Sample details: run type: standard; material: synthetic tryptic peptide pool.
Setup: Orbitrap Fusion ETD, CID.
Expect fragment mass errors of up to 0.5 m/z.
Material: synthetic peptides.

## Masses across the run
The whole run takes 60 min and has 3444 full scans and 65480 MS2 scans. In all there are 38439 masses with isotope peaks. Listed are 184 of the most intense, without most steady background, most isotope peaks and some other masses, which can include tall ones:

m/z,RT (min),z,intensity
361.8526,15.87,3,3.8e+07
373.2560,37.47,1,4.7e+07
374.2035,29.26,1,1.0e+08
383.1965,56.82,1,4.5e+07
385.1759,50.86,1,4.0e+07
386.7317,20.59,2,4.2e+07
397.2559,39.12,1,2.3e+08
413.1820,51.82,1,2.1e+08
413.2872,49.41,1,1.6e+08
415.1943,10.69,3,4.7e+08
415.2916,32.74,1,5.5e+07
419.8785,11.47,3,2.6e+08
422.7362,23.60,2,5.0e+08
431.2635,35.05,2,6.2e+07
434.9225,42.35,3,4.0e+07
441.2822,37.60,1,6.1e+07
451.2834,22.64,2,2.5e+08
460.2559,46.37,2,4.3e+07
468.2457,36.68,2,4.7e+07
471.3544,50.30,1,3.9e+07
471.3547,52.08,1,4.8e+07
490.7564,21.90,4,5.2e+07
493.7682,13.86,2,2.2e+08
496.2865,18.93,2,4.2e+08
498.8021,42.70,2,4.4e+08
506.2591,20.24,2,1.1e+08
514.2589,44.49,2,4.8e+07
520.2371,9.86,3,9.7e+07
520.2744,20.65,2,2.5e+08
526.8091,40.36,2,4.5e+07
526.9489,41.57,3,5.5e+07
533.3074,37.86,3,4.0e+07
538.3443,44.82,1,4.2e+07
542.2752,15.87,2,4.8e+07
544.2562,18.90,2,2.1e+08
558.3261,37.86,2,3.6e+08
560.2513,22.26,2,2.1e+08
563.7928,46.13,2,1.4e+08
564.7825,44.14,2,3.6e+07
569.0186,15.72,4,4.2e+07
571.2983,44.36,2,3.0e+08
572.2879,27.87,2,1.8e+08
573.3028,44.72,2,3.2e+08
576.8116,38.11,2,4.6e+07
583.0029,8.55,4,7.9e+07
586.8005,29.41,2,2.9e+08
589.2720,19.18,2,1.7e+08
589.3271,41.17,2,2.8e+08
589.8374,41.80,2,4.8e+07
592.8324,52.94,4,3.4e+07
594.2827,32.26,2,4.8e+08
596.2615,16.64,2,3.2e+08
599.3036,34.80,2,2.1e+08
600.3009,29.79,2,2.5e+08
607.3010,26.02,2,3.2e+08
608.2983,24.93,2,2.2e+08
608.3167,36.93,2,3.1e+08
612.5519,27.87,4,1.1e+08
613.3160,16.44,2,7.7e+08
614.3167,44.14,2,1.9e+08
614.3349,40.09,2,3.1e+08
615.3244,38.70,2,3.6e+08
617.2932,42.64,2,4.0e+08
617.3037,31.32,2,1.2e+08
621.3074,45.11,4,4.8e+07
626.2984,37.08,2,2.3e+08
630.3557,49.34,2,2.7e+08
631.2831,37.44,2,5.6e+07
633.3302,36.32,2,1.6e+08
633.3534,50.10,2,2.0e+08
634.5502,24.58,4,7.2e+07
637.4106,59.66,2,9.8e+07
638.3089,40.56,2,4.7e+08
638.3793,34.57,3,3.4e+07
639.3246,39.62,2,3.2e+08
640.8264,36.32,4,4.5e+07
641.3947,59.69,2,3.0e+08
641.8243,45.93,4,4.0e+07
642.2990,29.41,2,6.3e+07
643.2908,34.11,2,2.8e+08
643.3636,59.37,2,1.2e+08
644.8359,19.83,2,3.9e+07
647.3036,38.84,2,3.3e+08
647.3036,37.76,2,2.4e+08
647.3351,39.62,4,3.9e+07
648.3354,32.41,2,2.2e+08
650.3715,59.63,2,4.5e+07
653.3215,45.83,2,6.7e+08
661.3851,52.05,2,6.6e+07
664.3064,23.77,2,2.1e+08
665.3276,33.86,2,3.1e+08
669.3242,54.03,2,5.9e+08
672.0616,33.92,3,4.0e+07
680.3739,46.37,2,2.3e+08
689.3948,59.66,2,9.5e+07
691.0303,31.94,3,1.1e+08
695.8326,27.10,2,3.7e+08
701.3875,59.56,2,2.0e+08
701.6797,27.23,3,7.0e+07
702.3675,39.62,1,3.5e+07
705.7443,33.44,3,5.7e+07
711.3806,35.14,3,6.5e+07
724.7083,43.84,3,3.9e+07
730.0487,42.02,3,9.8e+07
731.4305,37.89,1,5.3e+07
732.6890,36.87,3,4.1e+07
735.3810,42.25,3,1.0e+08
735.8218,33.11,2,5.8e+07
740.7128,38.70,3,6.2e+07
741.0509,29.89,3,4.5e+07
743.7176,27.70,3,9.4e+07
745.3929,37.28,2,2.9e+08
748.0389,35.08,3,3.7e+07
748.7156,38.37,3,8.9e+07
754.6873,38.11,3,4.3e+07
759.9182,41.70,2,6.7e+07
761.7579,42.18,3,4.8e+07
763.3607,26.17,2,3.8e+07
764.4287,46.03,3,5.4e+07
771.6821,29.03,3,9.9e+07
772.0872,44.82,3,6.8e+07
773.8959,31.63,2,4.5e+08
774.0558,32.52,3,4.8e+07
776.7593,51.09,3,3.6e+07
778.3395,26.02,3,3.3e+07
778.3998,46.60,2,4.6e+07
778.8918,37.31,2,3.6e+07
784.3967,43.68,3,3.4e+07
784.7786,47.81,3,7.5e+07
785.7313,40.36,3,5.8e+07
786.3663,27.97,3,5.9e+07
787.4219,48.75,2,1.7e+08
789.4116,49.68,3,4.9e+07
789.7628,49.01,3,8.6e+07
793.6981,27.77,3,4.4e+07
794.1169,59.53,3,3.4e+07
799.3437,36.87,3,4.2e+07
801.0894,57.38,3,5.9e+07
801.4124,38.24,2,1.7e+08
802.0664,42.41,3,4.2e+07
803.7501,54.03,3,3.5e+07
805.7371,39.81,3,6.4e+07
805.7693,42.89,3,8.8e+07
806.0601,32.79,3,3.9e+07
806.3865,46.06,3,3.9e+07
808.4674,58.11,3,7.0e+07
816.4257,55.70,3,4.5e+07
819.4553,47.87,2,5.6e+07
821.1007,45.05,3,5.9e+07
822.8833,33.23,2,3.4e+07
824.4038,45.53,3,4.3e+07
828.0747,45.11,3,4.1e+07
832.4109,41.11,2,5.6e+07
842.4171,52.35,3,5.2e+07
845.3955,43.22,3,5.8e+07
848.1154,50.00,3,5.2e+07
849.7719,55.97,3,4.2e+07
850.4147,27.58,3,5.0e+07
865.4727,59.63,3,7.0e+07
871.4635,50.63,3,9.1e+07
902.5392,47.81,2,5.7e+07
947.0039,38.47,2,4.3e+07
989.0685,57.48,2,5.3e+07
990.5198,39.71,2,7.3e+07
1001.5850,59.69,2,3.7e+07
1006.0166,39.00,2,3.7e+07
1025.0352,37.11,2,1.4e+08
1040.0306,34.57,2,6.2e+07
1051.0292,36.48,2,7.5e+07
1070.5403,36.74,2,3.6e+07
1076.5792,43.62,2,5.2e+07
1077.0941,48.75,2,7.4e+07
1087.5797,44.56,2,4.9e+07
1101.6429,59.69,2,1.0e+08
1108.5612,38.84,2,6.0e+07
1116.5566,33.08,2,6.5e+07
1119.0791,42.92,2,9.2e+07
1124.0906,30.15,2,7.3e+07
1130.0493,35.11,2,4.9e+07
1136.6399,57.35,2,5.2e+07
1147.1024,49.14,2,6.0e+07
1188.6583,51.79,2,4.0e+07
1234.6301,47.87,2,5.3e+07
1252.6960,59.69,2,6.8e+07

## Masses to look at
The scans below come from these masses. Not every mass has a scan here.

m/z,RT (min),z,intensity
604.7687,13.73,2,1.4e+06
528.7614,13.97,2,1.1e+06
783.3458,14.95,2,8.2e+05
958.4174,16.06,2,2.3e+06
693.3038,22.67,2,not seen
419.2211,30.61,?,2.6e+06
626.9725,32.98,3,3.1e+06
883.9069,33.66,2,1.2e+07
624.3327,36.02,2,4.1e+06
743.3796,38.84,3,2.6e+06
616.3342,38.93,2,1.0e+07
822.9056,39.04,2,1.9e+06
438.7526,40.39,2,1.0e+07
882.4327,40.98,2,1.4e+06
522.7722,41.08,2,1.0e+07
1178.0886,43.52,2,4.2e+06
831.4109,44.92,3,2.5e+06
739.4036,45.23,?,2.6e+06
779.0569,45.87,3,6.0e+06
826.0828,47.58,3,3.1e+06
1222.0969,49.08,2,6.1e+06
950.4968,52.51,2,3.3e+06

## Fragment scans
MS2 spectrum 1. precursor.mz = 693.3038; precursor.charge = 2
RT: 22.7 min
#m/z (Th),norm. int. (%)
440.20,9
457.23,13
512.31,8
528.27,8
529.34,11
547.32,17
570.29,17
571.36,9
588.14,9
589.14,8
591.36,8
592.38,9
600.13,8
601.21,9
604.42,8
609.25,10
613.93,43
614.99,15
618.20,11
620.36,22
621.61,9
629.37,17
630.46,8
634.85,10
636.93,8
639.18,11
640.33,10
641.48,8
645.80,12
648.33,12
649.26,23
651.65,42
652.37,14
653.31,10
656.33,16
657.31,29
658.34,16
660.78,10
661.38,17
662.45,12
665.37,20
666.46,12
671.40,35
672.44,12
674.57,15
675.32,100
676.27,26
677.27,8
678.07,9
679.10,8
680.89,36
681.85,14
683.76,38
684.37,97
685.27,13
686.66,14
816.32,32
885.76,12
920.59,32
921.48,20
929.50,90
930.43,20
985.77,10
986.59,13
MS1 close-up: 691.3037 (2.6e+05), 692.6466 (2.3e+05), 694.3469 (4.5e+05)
Labelled peaks:
y4 512.31
y6 +GS 656.33
y7 +C(+57.02) 816.32
y8 +I 929.50
b5 457.23
b6 +I 570.29
b5-NH3 440.20
parent-H2O^2+ 684.37
y8 13C 930.43
Leading candidate: AGDNVIC(+57.02)GSYDSK (0.99)

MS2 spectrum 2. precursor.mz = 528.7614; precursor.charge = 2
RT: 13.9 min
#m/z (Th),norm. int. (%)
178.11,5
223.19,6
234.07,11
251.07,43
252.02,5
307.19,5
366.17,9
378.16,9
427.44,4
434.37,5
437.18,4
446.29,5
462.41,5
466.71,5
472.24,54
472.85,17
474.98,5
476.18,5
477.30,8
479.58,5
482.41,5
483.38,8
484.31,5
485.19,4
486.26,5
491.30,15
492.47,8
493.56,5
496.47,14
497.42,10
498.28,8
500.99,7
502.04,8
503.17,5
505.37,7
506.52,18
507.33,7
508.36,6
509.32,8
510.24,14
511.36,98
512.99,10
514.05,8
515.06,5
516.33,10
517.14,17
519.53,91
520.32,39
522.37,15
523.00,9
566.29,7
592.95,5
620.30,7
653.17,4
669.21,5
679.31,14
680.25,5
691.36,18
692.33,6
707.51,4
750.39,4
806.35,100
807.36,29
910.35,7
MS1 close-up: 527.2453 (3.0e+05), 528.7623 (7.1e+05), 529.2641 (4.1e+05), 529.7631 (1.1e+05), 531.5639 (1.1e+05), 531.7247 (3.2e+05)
Labelled peaks:
y2 +C(+57.02)K 307.19
y3 +A 378.16
y4 +I 491.30
y5 +E 620.30
y6 +A 691.36
y7 +D 806.35
y8^2+ +H 472.24
b2 +LH 251.07
b3 +D 366.17
b4 +A 437.18
b5 +E 566.29
b6 +I 679.31
b7 +A 750.39
b8 +C(+57.02) 910.35
b2-NH3 234.07
a2 223.19
parent-H2O^2+ 519.53
b6 13C 680.25
y6 13C 692.33
y7 13C 807.36
Leading candidate: LHDAEIAC(+57.02)K (0.99)

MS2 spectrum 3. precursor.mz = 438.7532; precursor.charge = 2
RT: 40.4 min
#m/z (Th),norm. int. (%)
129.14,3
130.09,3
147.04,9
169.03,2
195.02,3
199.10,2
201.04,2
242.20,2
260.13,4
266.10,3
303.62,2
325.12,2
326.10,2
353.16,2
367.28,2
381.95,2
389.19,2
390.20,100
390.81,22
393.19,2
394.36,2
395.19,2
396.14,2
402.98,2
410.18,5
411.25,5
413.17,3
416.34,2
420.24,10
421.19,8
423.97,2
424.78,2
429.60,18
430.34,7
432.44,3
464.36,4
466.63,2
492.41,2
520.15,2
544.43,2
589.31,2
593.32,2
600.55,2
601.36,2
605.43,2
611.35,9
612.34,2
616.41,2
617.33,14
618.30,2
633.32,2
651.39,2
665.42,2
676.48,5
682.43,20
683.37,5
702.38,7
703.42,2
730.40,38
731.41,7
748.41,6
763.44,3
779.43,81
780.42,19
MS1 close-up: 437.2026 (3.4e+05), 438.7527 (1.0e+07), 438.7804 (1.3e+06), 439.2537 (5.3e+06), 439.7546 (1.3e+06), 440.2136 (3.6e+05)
Labelled peaks:
y1 +K 147.04
y2 +L 260.13
y4 +GF 464.36
y5 +F 611.35
y6 +A 682.43
y7 +P 779.43
b2 +PP 195.02
b3 +A 266.10
b4 +F 413.17
b6 +GF 617.33
b7 +L 730.40
y1-H2O 129.14
y1-NH3 130.09
y5-H2O 593.32
a7 702.38
y7^2+ or y3-NH3 390.20
parent-H2O^2+ 429.60
y5 13C 612.34
b6 13C 618.30
y6 13C 683.37
b7 13C 731.41
y7 13C 780.42
Leading candidate: PPAFGFLK (0.99)

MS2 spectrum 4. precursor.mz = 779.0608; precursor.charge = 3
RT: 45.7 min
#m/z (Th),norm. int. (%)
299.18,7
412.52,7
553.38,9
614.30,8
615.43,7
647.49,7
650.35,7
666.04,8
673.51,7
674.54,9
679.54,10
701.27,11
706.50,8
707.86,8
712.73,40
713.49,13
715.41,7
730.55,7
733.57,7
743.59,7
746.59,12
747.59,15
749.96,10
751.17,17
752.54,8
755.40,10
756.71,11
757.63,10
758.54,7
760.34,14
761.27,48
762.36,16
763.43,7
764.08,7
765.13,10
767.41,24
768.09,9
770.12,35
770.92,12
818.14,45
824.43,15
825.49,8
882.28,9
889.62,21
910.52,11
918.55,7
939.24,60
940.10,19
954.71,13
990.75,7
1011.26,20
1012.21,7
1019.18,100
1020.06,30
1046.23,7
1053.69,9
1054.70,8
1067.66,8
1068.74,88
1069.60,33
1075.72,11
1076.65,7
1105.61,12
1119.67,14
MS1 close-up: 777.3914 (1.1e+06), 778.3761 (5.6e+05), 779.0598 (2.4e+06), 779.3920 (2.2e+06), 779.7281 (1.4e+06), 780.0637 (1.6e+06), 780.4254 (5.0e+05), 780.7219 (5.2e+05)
Labelled peaks:
y6 614.30
y8 +PL 824.43
y15^2+ 818.14
y16^2+ +Q 882.28
y17^2+ +G 910.52
y19^2+ +C(+57.02)G 1019.18
y20^2+ +V 1068.74
y20^3+ 712.73
b3 +AQV 299.18
b7 701.27
b14^2+ 756.71
b14-H2O^2+ 747.59
y18^2+ or y9 939.24
y8 13C 825.49
Leading candidate: AQVC(+57.02)GGQPWVTVLDPLSGHTGR (0.90)

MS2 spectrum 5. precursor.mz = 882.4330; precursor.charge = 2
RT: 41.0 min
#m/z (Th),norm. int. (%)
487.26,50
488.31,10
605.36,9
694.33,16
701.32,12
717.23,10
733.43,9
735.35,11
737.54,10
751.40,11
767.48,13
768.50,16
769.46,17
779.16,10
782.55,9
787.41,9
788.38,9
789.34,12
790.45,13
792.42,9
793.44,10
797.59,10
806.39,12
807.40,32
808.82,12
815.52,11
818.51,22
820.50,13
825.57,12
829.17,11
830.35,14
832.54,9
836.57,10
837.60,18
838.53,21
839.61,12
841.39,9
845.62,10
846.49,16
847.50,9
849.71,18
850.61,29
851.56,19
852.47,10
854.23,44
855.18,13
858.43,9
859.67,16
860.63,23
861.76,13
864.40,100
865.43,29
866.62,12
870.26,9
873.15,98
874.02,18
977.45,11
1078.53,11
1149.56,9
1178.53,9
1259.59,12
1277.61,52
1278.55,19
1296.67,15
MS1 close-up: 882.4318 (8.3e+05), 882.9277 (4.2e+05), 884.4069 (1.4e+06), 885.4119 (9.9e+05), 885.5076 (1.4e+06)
Labelled peaks:
y4 487.26
y6 +DV 701.32
y7 +E 830.35
y8 +F 977.45
y9 +T 1078.53
y13^2+ 797.59
b7 787.41
b10 +FED 1178.53
b11 +V 1277.61
b7-H2O 769.46
b11-H2O 1259.59
parent-H2O^2+ 873.15
y4 13C 488.31
b11 13C 1278.55
Leading candidate: AVLEC(+57.02)LTFEDVPENK (0.99)

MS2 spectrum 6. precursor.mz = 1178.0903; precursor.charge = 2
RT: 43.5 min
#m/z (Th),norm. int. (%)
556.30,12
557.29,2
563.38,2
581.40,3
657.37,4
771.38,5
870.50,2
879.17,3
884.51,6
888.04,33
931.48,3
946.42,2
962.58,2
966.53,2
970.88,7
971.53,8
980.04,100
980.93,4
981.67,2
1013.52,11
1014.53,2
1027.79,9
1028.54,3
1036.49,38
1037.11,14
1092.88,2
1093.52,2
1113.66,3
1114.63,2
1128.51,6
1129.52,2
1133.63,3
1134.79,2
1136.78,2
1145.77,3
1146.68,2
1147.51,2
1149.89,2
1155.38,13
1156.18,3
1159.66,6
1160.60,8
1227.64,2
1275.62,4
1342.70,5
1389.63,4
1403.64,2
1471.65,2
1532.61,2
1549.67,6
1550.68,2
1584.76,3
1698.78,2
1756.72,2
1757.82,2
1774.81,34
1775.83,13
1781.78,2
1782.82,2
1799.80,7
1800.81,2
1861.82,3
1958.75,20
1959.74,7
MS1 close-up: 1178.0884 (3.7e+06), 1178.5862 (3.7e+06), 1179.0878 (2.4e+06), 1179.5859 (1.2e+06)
Labelled peaks:
y5 556.30
y6 +T 657.37
y7 +N 771.38
y8 +L 884.51
y9 +E 1013.52
y10 +D 1128.51
y11 +F 1275.62
y12 +N 1389.63
y13 +C(+57.02) 1549.67
y15 +PQ 1774.81
y15^2+ 888.04
y18^2+ +PSI 1036.49
b6 581.40
b9 +PQC(+57.02) 966.53
b11 +NF 1227.64
b12 +D 1342.70
b13 +E 1471.65
b14 +L 1584.76
b15 +N 1698.78
b16 +T 1799.80
y15-H2O 1756.72
y18-H2O^2+ 1027.79
b6-H2O 563.38
y5 13C 557.29
y9 13C 1014.53
y10 13C 1129.52
y13 13C 1550.68
y15 13C 1775.83
b16 13C 1800.81
Leading candidate: GILPSIPQC(+57.02)NFDELNTPQSPK (0.99)

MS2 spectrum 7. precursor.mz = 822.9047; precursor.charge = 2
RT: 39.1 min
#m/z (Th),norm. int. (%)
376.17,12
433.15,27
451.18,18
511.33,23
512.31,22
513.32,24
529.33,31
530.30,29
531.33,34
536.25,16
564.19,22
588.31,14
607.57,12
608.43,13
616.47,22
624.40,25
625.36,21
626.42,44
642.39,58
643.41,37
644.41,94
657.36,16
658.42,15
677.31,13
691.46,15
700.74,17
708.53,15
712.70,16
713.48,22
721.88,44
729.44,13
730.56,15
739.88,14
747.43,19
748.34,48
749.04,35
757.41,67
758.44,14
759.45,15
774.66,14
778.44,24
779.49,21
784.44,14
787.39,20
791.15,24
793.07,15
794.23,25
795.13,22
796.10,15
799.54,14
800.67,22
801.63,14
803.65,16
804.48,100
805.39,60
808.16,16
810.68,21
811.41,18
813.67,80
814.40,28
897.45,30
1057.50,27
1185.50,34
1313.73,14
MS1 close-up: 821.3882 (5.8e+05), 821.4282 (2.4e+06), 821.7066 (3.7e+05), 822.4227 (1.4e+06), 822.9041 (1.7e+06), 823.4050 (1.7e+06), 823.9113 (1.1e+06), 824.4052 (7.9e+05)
Labelled peaks:
y6 531.33
y7 +G 588.31
y8 +C(+57.02) 748.34
b7 784.44
b8 +L 897.45
b9 +C(+57.02) 1057.50
b9^2+ 529.33
b11 +GA 1185.50
b13 +GA 1313.73
b14^2+ +E 721.88
b15^2+ or y15-H2O^2+ 757.41
parent-H2O^2+ 813.67
Leading candidate: LDLRDNGLC(+57.02)GAGAEAL (0.99)

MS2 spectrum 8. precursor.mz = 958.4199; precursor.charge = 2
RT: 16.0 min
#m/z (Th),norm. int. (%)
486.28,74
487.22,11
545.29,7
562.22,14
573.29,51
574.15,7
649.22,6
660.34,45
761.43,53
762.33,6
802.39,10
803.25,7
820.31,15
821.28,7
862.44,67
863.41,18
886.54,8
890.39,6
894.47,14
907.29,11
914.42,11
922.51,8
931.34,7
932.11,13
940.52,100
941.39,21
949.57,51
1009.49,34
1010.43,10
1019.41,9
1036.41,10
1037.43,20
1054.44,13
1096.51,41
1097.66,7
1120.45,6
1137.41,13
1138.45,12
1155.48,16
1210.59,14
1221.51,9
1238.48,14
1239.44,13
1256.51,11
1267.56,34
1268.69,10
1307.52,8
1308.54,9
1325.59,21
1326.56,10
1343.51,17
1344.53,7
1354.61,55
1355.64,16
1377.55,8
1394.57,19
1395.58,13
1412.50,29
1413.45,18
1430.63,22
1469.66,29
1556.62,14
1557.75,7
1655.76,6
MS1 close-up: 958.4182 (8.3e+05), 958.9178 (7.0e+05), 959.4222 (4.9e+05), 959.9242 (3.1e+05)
Labelled peaks:
y4 486.28
y5 +S 573.29
y6 +S 660.34
y7 +T 761.43
y8 +T 862.44
y9 +F 1009.49
y10 +S 1096.51
y11 +N 1210.59
y12 +G 1267.56
y13 +S 1354.61
y14 +D 1469.66
y15 +S 1556.62
y17^2+ +NT 886.54
b6 562.22
b7 +S 649.22
b9 +GN 820.31
b10 +S 907.29
b11 +F 1054.44
b12 +T 1155.48
b13 +T 1256.51
b14 +S 1343.51
b15 +S 1430.63
b17 +PQ 1655.76
b6-NH3 545.29
b9-H2O 802.39
b10-NH3 890.39
b11-H2O 1036.41
b11-NH3 1037.43
b12-H2O 1137.41
b13-H2O 1238.48
b14-H2O 1325.59
b15-H2O 1412.50
parent-H2O^2+ 949.57
y4 13C 487.22
y5 13C 574.15
y7 13C 762.33
b9 13C 821.28
y8 13C 863.41
y9 13C 1010.43
y10 13C 1097.66
y12 13C 1268.69
b14 13C 1344.53
y13 13C 1355.64
b15-H2O 13C 1413.45
y15 13C 1557.75
Leading candidate: SGNTSDSGNSFTTSSPQNK (0.99)

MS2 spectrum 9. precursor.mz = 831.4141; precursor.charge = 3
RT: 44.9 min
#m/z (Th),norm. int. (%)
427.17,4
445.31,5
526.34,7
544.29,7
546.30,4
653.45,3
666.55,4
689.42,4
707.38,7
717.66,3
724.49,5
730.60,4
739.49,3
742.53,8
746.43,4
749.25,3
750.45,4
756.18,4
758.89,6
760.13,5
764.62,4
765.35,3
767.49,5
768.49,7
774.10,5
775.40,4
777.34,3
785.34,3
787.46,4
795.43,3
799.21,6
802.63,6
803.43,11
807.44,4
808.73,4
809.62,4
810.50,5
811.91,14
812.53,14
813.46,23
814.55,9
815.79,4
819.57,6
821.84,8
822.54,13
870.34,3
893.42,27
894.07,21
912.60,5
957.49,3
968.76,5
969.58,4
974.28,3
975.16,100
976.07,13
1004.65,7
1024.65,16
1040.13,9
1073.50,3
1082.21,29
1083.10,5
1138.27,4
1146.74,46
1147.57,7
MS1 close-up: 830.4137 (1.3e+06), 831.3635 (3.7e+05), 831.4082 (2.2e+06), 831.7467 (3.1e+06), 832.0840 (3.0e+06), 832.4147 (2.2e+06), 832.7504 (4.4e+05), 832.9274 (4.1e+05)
Labelled peaks:
y7 750.45
y14^2+ 768.49
y15^2+ +S 811.91
y16^2+ +Y 893.42
y17^2+ +Y 975.16
y19^2+ +DV 1082.21
y20^2+ +E 1146.74
b5 544.29
b6 +Y 707.38
b7 +Y 870.34
b8 +S 957.49
b18^2+ or y18^2+ 1024.65
Leading candidate: SLEDVYYSNLTSELKM(+15.99)TGLQGK (0.90)

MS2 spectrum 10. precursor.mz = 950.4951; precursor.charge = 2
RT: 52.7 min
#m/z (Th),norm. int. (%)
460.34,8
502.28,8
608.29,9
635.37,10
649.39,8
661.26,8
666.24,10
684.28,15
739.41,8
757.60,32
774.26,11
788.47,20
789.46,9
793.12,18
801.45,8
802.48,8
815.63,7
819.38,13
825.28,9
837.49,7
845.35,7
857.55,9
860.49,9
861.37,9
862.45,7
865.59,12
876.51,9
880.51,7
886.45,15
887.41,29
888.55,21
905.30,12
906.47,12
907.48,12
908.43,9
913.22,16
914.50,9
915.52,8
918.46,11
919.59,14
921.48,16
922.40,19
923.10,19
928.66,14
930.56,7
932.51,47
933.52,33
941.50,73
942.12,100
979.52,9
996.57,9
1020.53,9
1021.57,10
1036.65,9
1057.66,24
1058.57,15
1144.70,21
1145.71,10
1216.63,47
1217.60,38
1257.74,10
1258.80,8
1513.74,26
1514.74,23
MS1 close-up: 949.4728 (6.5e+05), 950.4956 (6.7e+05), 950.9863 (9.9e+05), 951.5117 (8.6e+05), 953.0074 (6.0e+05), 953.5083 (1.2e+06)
Labelled peaks:
y6 661.26
y7 +I 774.26
y8 +F 921.48
y9 +V 1020.53
y11 +PV 1216.63
y14 +PSL 1513.74
y14^2+ 757.60
y15^2+ +A 793.12
y16^2+ +E 857.55
b7 684.28
b9 +PV 880.51
b10 +V 979.52
b7-H2O 666.24
parent-H2O^2+ 941.50
y11 13C 1217.60
y14 13C 1514.74
Leading candidate: VSEAPSLPVVFIDGHYLG (0.99)

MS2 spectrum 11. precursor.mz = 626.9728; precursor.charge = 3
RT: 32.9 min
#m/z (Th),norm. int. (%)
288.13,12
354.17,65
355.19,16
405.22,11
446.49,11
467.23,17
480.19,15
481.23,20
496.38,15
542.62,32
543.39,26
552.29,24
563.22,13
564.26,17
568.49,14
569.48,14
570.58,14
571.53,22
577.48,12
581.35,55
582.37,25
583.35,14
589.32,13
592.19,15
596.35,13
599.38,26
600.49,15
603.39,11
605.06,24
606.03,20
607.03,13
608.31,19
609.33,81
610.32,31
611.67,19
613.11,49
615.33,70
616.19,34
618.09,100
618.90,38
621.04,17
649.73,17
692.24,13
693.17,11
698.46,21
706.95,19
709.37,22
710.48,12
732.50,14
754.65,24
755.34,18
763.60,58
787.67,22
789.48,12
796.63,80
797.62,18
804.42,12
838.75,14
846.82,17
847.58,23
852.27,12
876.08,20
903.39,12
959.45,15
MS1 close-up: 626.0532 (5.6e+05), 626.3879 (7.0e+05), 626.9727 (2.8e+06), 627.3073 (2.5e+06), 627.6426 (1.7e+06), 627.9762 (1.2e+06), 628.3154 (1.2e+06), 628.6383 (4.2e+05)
Labelled peaks:
y3 +PTH 354.17
y4 +I 467.23
y5 +N 581.35
y6 +Q 709.37
y8 +SY 959.45
y8^2+ 480.19
y10^2+ +FV 603.39
y13^2+ +EEK 796.63
y14^2+ +T 846.82
b2 +WT 288.13
b10^2+ 649.73
b11^2+ +N 706.95
b12^2+ +I 763.60
y3 13C 355.19
y5 13C 582.37
y6 13C 710.48
Leading candidate: WTEEKFVSYQNIPTH (0.99)

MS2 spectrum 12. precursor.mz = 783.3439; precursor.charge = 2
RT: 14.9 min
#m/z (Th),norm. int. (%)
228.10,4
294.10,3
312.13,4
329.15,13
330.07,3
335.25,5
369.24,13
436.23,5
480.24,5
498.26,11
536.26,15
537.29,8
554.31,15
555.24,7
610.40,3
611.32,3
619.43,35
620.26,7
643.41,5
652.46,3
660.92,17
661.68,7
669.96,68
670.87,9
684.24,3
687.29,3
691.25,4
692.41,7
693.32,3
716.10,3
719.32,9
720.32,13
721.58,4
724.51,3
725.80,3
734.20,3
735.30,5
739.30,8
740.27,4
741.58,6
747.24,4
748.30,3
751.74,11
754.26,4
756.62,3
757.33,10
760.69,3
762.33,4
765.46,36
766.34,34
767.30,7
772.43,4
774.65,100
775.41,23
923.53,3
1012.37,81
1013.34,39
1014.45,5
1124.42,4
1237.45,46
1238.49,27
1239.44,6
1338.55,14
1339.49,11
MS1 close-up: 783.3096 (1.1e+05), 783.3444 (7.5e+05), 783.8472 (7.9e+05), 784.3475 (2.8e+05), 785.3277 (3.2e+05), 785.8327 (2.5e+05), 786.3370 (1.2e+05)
Labelled peaks:
y6 757.33
y9 +PGT 1012.37
y11 +PQ 1237.45
y11^2+ 619.43
y12 +T 1338.55
y12^2+ 669.96
b2 +VQ 228.10
b3 +T 329.15
b5 +PQ 554.31
b9 923.53
y6-H2O 739.30
y12-H2O^2+ 660.92
b3-NH3 312.13
b5-H2O 536.26
b7-NH3 691.25
parent-H2O^2+ 774.65
y9 13C 1013.34
y11 13C 1238.49
y12 13C 1339.49
Leading candidate: VQTPQPGTNDENEH (0.90)

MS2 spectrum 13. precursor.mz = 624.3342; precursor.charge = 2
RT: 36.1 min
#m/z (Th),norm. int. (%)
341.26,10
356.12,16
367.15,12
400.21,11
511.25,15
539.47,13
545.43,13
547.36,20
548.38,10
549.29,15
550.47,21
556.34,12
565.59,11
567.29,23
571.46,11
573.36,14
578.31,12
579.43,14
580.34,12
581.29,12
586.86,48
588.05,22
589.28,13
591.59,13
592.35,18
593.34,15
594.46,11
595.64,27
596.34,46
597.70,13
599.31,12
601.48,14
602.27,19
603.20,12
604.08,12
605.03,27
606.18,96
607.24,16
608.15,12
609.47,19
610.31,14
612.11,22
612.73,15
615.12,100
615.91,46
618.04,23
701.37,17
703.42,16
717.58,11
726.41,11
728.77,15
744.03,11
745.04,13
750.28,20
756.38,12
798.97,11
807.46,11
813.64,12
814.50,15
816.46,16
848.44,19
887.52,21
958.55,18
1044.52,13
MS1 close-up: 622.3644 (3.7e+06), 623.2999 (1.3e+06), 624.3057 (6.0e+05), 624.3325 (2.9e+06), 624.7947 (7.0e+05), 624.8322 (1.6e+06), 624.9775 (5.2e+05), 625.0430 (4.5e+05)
Labelled peaks:
y4 400.21
y5 +F 547.36
y6 +R 703.42
y7 +L 816.46
y8 +A 887.52
y9 +A 958.55
b7 701.37
b8 +F 848.44
b10 +PV 1044.52
b11^2+ +Q 586.86
parent-H2O^2+ 615.12
Leading candidate: M(+15.99)AAAALRFPVQG (0.99)

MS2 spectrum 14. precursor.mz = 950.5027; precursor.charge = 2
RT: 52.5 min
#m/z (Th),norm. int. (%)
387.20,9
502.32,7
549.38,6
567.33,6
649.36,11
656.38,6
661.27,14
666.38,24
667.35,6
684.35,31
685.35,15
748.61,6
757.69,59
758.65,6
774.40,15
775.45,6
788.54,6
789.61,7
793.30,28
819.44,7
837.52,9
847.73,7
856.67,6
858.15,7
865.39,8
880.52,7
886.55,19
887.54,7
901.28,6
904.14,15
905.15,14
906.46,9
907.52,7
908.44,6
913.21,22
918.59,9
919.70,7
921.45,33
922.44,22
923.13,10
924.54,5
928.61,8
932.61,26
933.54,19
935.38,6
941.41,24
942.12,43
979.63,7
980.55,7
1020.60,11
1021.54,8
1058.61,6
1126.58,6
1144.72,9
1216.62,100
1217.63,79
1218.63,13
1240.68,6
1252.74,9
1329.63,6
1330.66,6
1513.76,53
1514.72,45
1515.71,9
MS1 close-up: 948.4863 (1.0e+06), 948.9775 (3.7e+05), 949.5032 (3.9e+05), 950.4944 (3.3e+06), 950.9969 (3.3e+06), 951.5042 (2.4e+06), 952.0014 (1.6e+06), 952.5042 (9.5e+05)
The same precursor as scan 10 and at about the same time. Recurring here: scan 10's b10, y6, y7, y8, y9, y11, y14 and y14^2+.
Labelled peaks:
y6 661.27
y7 +I 774.40
y8 +F 921.45
y9 +V 1020.60
y11 +PV 1216.62
y12 +L 1329.63
y14 +PS 1513.76
y14^2+ 757.69
b4 387.20
b7 +PSL 684.35
b9 +PV 880.52
b10 +V 979.63
b11 +F 1126.58
b17^2+ 913.21
b7-H2O 666.38
a7 656.38
parent-H2O^2+ 941.41
b7 13C 685.35
y7 13C 775.45
y8 13C 922.44
y9 13C 1021.54
y11 13C 1217.63
y12 13C 1330.66
y14 13C 1514.72
Leading candidate: VSEAPSLPVVFIDGHYLG (0.90)

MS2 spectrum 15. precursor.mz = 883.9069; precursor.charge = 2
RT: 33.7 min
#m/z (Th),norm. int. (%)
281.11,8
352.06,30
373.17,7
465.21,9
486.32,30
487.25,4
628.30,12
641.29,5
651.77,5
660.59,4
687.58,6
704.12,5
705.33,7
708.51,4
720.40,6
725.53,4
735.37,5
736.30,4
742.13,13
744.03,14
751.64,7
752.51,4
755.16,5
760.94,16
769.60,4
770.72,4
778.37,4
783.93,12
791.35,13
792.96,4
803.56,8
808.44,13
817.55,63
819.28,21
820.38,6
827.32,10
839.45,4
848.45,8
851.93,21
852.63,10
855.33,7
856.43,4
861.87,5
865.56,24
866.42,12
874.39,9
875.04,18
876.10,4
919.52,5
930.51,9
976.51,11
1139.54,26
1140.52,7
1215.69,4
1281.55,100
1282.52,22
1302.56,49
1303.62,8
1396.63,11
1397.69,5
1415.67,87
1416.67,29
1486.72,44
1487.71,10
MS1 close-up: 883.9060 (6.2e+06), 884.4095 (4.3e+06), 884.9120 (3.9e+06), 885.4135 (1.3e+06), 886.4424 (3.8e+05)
Labelled peaks:
y2 +M(+15.99)D 281.11
y3 +A 352.06
y4 +I 465.21
y5 +Y 628.30
y6 +Y 791.35
y7 +Q 919.52
y10 +PHQ 1281.55
y10^2+ 641.29
y11 +D 1396.63
y13^2+ +GL 783.93
y14^2+ +S 827.32
b5 486.32
b7 +PH 720.40
b8 +Q 848.45
b9 +Q 976.51
b10 +Y 1139.54
b11 +Y 1302.56
b11^2+ 651.77
b12 +I 1415.67
b13 +A 1486.72
b13^2+ 744.03
b14^2+ +M(+15.99) 817.55
parent-H2O^2+ 875.04
b5 13C 487.25
b10 13C 1140.52
y10 13C 1282.52
b11 13C 1303.62
b12 13C 1416.67
b13 13C 1487.71
Leading candidate: ISGLDPHQQYYIAM(+15.99)D (0.99)

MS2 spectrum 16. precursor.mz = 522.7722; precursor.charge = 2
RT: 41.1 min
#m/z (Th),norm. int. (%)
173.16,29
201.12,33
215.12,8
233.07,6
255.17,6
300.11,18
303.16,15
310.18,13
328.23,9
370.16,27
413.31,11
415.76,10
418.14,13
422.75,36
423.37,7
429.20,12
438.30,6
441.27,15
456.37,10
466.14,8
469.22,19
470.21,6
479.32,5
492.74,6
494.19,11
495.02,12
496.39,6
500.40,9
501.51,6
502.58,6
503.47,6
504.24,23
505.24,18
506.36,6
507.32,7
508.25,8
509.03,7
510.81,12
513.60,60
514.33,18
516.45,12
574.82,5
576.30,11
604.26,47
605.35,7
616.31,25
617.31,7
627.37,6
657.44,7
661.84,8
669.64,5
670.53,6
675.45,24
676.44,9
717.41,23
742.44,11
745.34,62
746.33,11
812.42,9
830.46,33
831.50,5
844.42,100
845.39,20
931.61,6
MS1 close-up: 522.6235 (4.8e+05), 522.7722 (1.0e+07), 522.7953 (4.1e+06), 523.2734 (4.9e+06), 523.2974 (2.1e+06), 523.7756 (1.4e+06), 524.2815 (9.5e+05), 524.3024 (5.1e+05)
Labelled peaks:
y2 +VD 233.07
y3 +H 370.16
y4 +V 469.22
y5 +F 616.31
y6 +E 745.34
y7 +V 844.42
y7^2+ 422.75
y8^2+ +L 479.32
b2 +SL 201.12
b3 +V 300.11
b4 +E 429.20
b5 +F 576.30
b6 +V 675.45
b7 +H 812.42
b8^2+ +V 456.37
y2-H2O 215.12
b6-H2O 657.44
a2 173.16
parent-H2O^2+ 513.60
y4 13C 470.21
y5 13C 617.31
b6 13C 676.44
y6 13C 746.33
y7 13C 845.39
Leading candidate: SLVEFVHVD (0.99)

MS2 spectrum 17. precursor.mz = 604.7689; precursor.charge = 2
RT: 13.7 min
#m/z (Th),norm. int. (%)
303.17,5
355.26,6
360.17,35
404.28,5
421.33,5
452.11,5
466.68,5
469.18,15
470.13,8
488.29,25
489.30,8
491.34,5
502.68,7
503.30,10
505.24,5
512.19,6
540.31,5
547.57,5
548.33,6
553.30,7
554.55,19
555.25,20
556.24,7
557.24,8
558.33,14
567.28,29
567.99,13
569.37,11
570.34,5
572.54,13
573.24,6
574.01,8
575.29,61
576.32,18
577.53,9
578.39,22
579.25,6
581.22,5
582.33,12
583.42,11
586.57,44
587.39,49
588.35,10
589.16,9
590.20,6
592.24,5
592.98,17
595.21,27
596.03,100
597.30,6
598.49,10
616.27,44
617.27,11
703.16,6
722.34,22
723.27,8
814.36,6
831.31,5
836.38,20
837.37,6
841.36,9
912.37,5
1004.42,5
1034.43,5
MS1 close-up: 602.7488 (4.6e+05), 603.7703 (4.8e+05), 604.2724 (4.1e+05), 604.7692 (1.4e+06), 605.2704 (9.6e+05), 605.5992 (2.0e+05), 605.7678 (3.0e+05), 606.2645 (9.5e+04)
Labelled peaks:
y2 +QR 303.17
y3 +G 360.17
y4 +Q 488.29
y5 +S 575.29
y6 +F 722.34
y7 +N 836.38
y10^2+ +GGE 540.31
b10 1034.43
y5-H2O 557.24
y9-H2O 1004.42
b5-H2O 469.18
b6-H2O 616.27
b7-H2O 703.16
b8-H2O 831.31
parent-H2O^2+ 596.03
y4 13C 489.30
y5 13C 576.32
b6-H2O 13C 617.27
y6 13C 723.27
y7 13C 837.37
Leading candidate: EGGENFSQGQR (0.99)

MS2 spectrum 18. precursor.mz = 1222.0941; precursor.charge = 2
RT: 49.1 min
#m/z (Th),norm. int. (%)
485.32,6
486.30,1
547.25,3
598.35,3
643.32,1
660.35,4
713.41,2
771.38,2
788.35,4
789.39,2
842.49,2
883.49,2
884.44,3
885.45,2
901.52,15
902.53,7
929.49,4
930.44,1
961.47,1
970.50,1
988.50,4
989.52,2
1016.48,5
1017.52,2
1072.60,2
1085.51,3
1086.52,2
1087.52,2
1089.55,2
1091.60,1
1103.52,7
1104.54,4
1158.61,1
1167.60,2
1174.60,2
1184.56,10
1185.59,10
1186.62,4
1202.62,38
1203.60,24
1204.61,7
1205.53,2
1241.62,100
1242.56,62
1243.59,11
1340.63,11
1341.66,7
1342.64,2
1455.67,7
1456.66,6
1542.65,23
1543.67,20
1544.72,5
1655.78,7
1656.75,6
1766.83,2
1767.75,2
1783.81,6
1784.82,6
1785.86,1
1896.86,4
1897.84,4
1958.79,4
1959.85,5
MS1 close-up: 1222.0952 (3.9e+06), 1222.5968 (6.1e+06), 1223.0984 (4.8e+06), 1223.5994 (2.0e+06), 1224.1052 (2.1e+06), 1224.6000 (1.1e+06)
Labelled peaks:
y12 1455.67
y14 +SL 1655.78
y16 +LQ 1896.86
b5 547.25
b7 +LQ 788.35
b9 +SL 988.50
y6-H2O 713.41
b7 13C 789.39
b9 13C 989.52
y14 13C 1656.75
y16 13C 1897.84
Leading candidate: AMWSALQSLHKAC(+57.02)EVARAHNY (0.85)

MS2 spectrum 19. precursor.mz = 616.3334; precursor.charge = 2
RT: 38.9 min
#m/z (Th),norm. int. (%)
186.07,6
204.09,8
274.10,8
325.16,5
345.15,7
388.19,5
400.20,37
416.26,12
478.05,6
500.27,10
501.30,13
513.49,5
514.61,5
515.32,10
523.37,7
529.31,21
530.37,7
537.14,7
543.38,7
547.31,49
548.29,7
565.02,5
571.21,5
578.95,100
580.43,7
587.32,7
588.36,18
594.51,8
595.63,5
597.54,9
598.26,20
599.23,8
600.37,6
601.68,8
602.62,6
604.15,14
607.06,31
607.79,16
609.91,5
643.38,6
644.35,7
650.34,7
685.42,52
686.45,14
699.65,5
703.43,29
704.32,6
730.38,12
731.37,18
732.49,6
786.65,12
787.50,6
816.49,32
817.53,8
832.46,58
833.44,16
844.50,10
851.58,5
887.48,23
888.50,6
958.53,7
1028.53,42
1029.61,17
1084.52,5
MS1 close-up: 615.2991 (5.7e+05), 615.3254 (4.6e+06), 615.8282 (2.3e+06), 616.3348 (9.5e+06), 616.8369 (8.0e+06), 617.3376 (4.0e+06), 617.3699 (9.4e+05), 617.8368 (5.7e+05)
Against scan 13, this peptide measures about 16.00 Da lighter. Shared peaks include that scan's y4, y5, y6, y7, y8 and y9. Shifted by that mass, divided by the ion's charge: that scan's b7 to 685.42, b8 to 832.46, b10 to 1028.53, b11^2+ to 578.95.
Labelled peaks:
y2 +QG 204.09
y4 +PV 400.20
y5 +F 547.31
y6 +R 703.43
y7 +L 816.49
y8 +A 887.48
y9 +A 958.53
y10 +A 1029.61
b3 +MAA 274.10
b4 +A 345.15
b5 +A 416.26
b7 +LR 685.42
b8 +F 832.46
b10 +PV 1028.53
b11^2+ +Q 578.95
a5 388.19
a6 501.30
b6 or y5-H2O 529.31
parent-H2O^2+ 607.06
y5 13C 548.29
b7 13C 686.45
y6 13C 704.32
y7 13C 817.53
b8 13C 833.44
y8 13C 888.50
Leading candidate: MAAAALRFPVQG (0.99)

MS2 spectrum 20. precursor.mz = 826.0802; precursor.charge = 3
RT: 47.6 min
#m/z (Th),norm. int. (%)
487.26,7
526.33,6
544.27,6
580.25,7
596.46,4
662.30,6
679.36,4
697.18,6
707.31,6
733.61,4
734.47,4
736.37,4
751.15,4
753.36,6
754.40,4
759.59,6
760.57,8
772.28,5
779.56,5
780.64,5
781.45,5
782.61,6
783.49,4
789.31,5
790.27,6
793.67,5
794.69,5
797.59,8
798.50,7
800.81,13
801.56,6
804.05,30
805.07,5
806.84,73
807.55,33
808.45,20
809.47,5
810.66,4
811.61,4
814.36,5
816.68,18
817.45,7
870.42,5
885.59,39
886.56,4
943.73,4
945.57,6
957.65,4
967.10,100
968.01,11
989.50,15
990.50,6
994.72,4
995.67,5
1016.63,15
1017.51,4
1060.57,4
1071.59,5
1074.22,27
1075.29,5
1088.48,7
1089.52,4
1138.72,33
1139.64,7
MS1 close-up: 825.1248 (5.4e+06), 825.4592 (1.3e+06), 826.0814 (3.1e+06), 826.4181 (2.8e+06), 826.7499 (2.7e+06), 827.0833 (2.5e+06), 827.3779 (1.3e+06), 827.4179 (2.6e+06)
Against scan 9, this peptide measures about 16.00 Da lighter. Recurring here: that scan's b5, b6 and b7. Moved by the same mass, divided by the ion's charge: that scan's y14^2+ to 760.57, y15^2+ to 804.05, y16^2+ to 885.59, y17^2+ to 967.10, y19^2+ to 1074.22.
Labelled peaks:
y14^2+ 760.57
y15^2+ +S 804.05
y16^2+ +Y 885.59
y17^2+ +Y 967.10
y19^2+ +DV 1074.22
y20^2+ +E 1138.72
b5 544.27
b6 +Y 707.31
b7 +Y 870.42
b9 +SN 1071.59
b14^2+ 807.55
y18^2+ or b18^2+ 1016.63
Leading candidate: SLEDVYYSNLTSELKMTGLQGK (0.90)

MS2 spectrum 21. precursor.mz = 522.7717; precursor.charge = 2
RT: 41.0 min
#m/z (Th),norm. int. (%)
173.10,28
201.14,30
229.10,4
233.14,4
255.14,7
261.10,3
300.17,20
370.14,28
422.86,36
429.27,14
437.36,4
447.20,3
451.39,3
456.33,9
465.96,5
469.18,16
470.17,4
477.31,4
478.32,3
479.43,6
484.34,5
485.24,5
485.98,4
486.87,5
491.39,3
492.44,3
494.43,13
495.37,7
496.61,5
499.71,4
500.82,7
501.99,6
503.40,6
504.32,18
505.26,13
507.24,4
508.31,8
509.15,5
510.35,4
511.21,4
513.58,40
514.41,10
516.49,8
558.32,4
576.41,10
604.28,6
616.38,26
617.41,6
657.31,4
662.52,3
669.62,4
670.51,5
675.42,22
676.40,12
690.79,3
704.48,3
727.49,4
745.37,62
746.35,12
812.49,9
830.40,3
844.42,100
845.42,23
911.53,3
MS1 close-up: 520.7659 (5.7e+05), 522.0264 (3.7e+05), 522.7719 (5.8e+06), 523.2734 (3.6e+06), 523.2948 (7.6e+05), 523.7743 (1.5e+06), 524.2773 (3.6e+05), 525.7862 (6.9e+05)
The same precursor as scan 16 and at about the same time. The peaks in common include that scan's b8^2+, y2, y3, y4, y5, y6, y7 and y7^2+.
Labelled peaks:
y2 +VD 233.14
y3 +H 370.14
y4 +V 469.18
y5 +F 616.38
y6 +E 745.37
y7 +V 844.42
y7^2+ 422.86
b2 +SL 201.14
b3 +V 300.17
b4 +E 429.27
b5 +F 576.41
b6 +V 675.42
b7 +H 812.49
b8 +V 911.53
b8^2+ 456.33
b5-H2O 558.32
b6-H2O 657.31
a2 173.10
parent-H2O^2+ 513.58
y4 13C 470.17
y5 13C 617.41
b6 13C 676.40
y6 13C 746.35
y7 13C 845.42
Leading candidate: SLVEFVHVD (0.99)

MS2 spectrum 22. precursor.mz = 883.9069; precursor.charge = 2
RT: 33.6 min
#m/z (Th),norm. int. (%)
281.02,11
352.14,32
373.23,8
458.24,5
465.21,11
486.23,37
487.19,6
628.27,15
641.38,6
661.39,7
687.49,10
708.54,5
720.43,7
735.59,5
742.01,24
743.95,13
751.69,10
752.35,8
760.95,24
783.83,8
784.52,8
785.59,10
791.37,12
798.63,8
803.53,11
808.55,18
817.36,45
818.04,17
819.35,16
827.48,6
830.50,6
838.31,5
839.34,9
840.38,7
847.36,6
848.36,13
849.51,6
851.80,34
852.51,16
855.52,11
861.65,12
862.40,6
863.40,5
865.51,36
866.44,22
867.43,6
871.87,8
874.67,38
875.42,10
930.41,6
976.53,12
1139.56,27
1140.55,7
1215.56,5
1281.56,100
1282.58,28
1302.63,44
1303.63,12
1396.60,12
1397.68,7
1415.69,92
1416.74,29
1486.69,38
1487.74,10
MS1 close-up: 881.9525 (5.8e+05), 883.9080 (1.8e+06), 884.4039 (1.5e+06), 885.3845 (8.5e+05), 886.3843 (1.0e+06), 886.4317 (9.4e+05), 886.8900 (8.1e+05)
The same precursor as scan 15 and at about the same time. The peaks in common include that scan's y4, y5, y6, y10, y10^2+, y11, y13^2+ and y14^2+.
Labelled peaks:
y2 +M(+15.99)D 281.02
y3 +A 352.14
y4 +I 465.21
y5 +Y 628.27
y6 +Y 791.37
y10 1281.56
y10^2+ 641.38
y11 +D 1396.60
y13^2+ +GL 783.83
y14^2+ +S 827.48
b5 486.23
b7 +PH 720.43
b8 +Q 848.36
b9 +Q 976.53
b10 +Y 1139.56
b11 +Y 1302.63
b12 +I 1415.69
b12^2+ 708.54
b13 +A 1486.69
b13^2+ 743.95
b14^2+ +M(+15.99) 817.36
b8-H2O 830.50
a5 458.24
parent-H2O^2+ 874.67
b5 13C 487.19
b8 13C 849.51
b10 13C 1140.55
y10 13C 1282.58
b11 13C 1303.63
b12 13C 1416.74
b13 13C 1487.74
Leading candidate: ISGLDPHQQYYIAM(+15.99)D (0.99)

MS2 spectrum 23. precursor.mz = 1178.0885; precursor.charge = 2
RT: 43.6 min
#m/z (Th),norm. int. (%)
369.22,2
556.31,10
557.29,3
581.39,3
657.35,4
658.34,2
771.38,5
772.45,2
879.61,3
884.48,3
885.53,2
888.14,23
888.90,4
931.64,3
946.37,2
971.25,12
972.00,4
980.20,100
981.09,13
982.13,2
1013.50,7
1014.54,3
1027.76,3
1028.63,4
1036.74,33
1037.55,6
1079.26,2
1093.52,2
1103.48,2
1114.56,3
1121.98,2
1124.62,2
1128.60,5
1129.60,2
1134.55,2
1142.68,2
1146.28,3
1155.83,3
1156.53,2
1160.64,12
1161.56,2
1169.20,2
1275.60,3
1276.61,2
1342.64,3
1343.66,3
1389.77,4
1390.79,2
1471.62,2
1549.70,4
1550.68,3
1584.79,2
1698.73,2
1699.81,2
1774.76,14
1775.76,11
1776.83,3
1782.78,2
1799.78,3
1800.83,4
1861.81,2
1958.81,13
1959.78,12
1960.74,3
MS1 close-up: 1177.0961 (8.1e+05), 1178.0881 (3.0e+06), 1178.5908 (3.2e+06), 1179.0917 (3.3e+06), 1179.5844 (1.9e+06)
Same precursor as scan 6 and at about the same time. The peaks in common include that scan's y9, y10, y11, y12, y13, y15, y15^2+ and y18^2+.
Labelled peaks:
y5 556.31
y6 +T 657.35
y7 +N 771.38
y8 +L 884.48
y9 +E 1013.50
y10 +D 1128.60
y11 +F 1275.60
y12 +N 1389.77
y13 +C(+57.02) 1549.70
y15 +PQ 1774.76
y15^2+ 888.14
y18^2+ +PSI 1036.74
b6 581.39
b12 1342.64
b13 +E 1471.62
b14 +L 1584.79
b15 +N 1698.73
b16 +T 1799.78
b16-NH3 1782.78
parent-H2O^2+ 1169.20
y5 13C 557.29
y6 13C 658.34
y7 13C 772.45
y8 13C 885.53
y9 13C 1014.54
y10 13C 1129.60
y11 13C 1276.61
b12 13C 1343.66
y12 13C 1390.79
y13 13C 1550.68
b15 13C 1699.81
y15 13C 1775.76
b16 13C 1800.83
Leading candidate: GILPSIPQC(+57.02)NFDELNTPQSPK (0.99)

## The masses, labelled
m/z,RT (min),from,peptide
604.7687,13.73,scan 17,EGGENFSQGQR
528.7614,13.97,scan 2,LHDAEIAC(+57.02)K
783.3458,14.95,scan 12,VQTPQPGTNDENEH
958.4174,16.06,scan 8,SGNTSDSGNSFTTSSPQNK
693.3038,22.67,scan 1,AGDNVIC(+57.02)GSYDSK
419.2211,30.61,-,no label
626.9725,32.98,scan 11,WTEEKFVSYQNIPTH
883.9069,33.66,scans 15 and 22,ISGLDPHQQYYIAM(+15.99)D
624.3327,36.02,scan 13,M(+15.99)AAAALRFPVQG
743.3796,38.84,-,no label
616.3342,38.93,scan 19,MAAAALRFPVQG
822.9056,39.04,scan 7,LDLRDNGLC(+57.02)GAGAEAL
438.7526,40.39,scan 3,PPAFGFLK
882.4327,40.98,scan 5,AVLEC(+57.02)LTFEDVPENK
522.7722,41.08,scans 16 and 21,SLVEFVHVD
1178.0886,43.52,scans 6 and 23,GILPSIPQC(+57.02)NFDELNTPQSPK
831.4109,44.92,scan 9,SLEDVYYSNLTSELKM(+15.99)TGLQGK
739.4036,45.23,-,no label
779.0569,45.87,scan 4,AQVC(+57.02)GGQPWVTVLDPLSGHTGR
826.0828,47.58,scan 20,SLEDVYYSNLTSELKMTGLQGK
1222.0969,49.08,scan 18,AMWSALQSLHKAC(+57.02)EVARAHNY
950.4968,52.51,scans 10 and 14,VSEAPSLPVVFIDGHYLG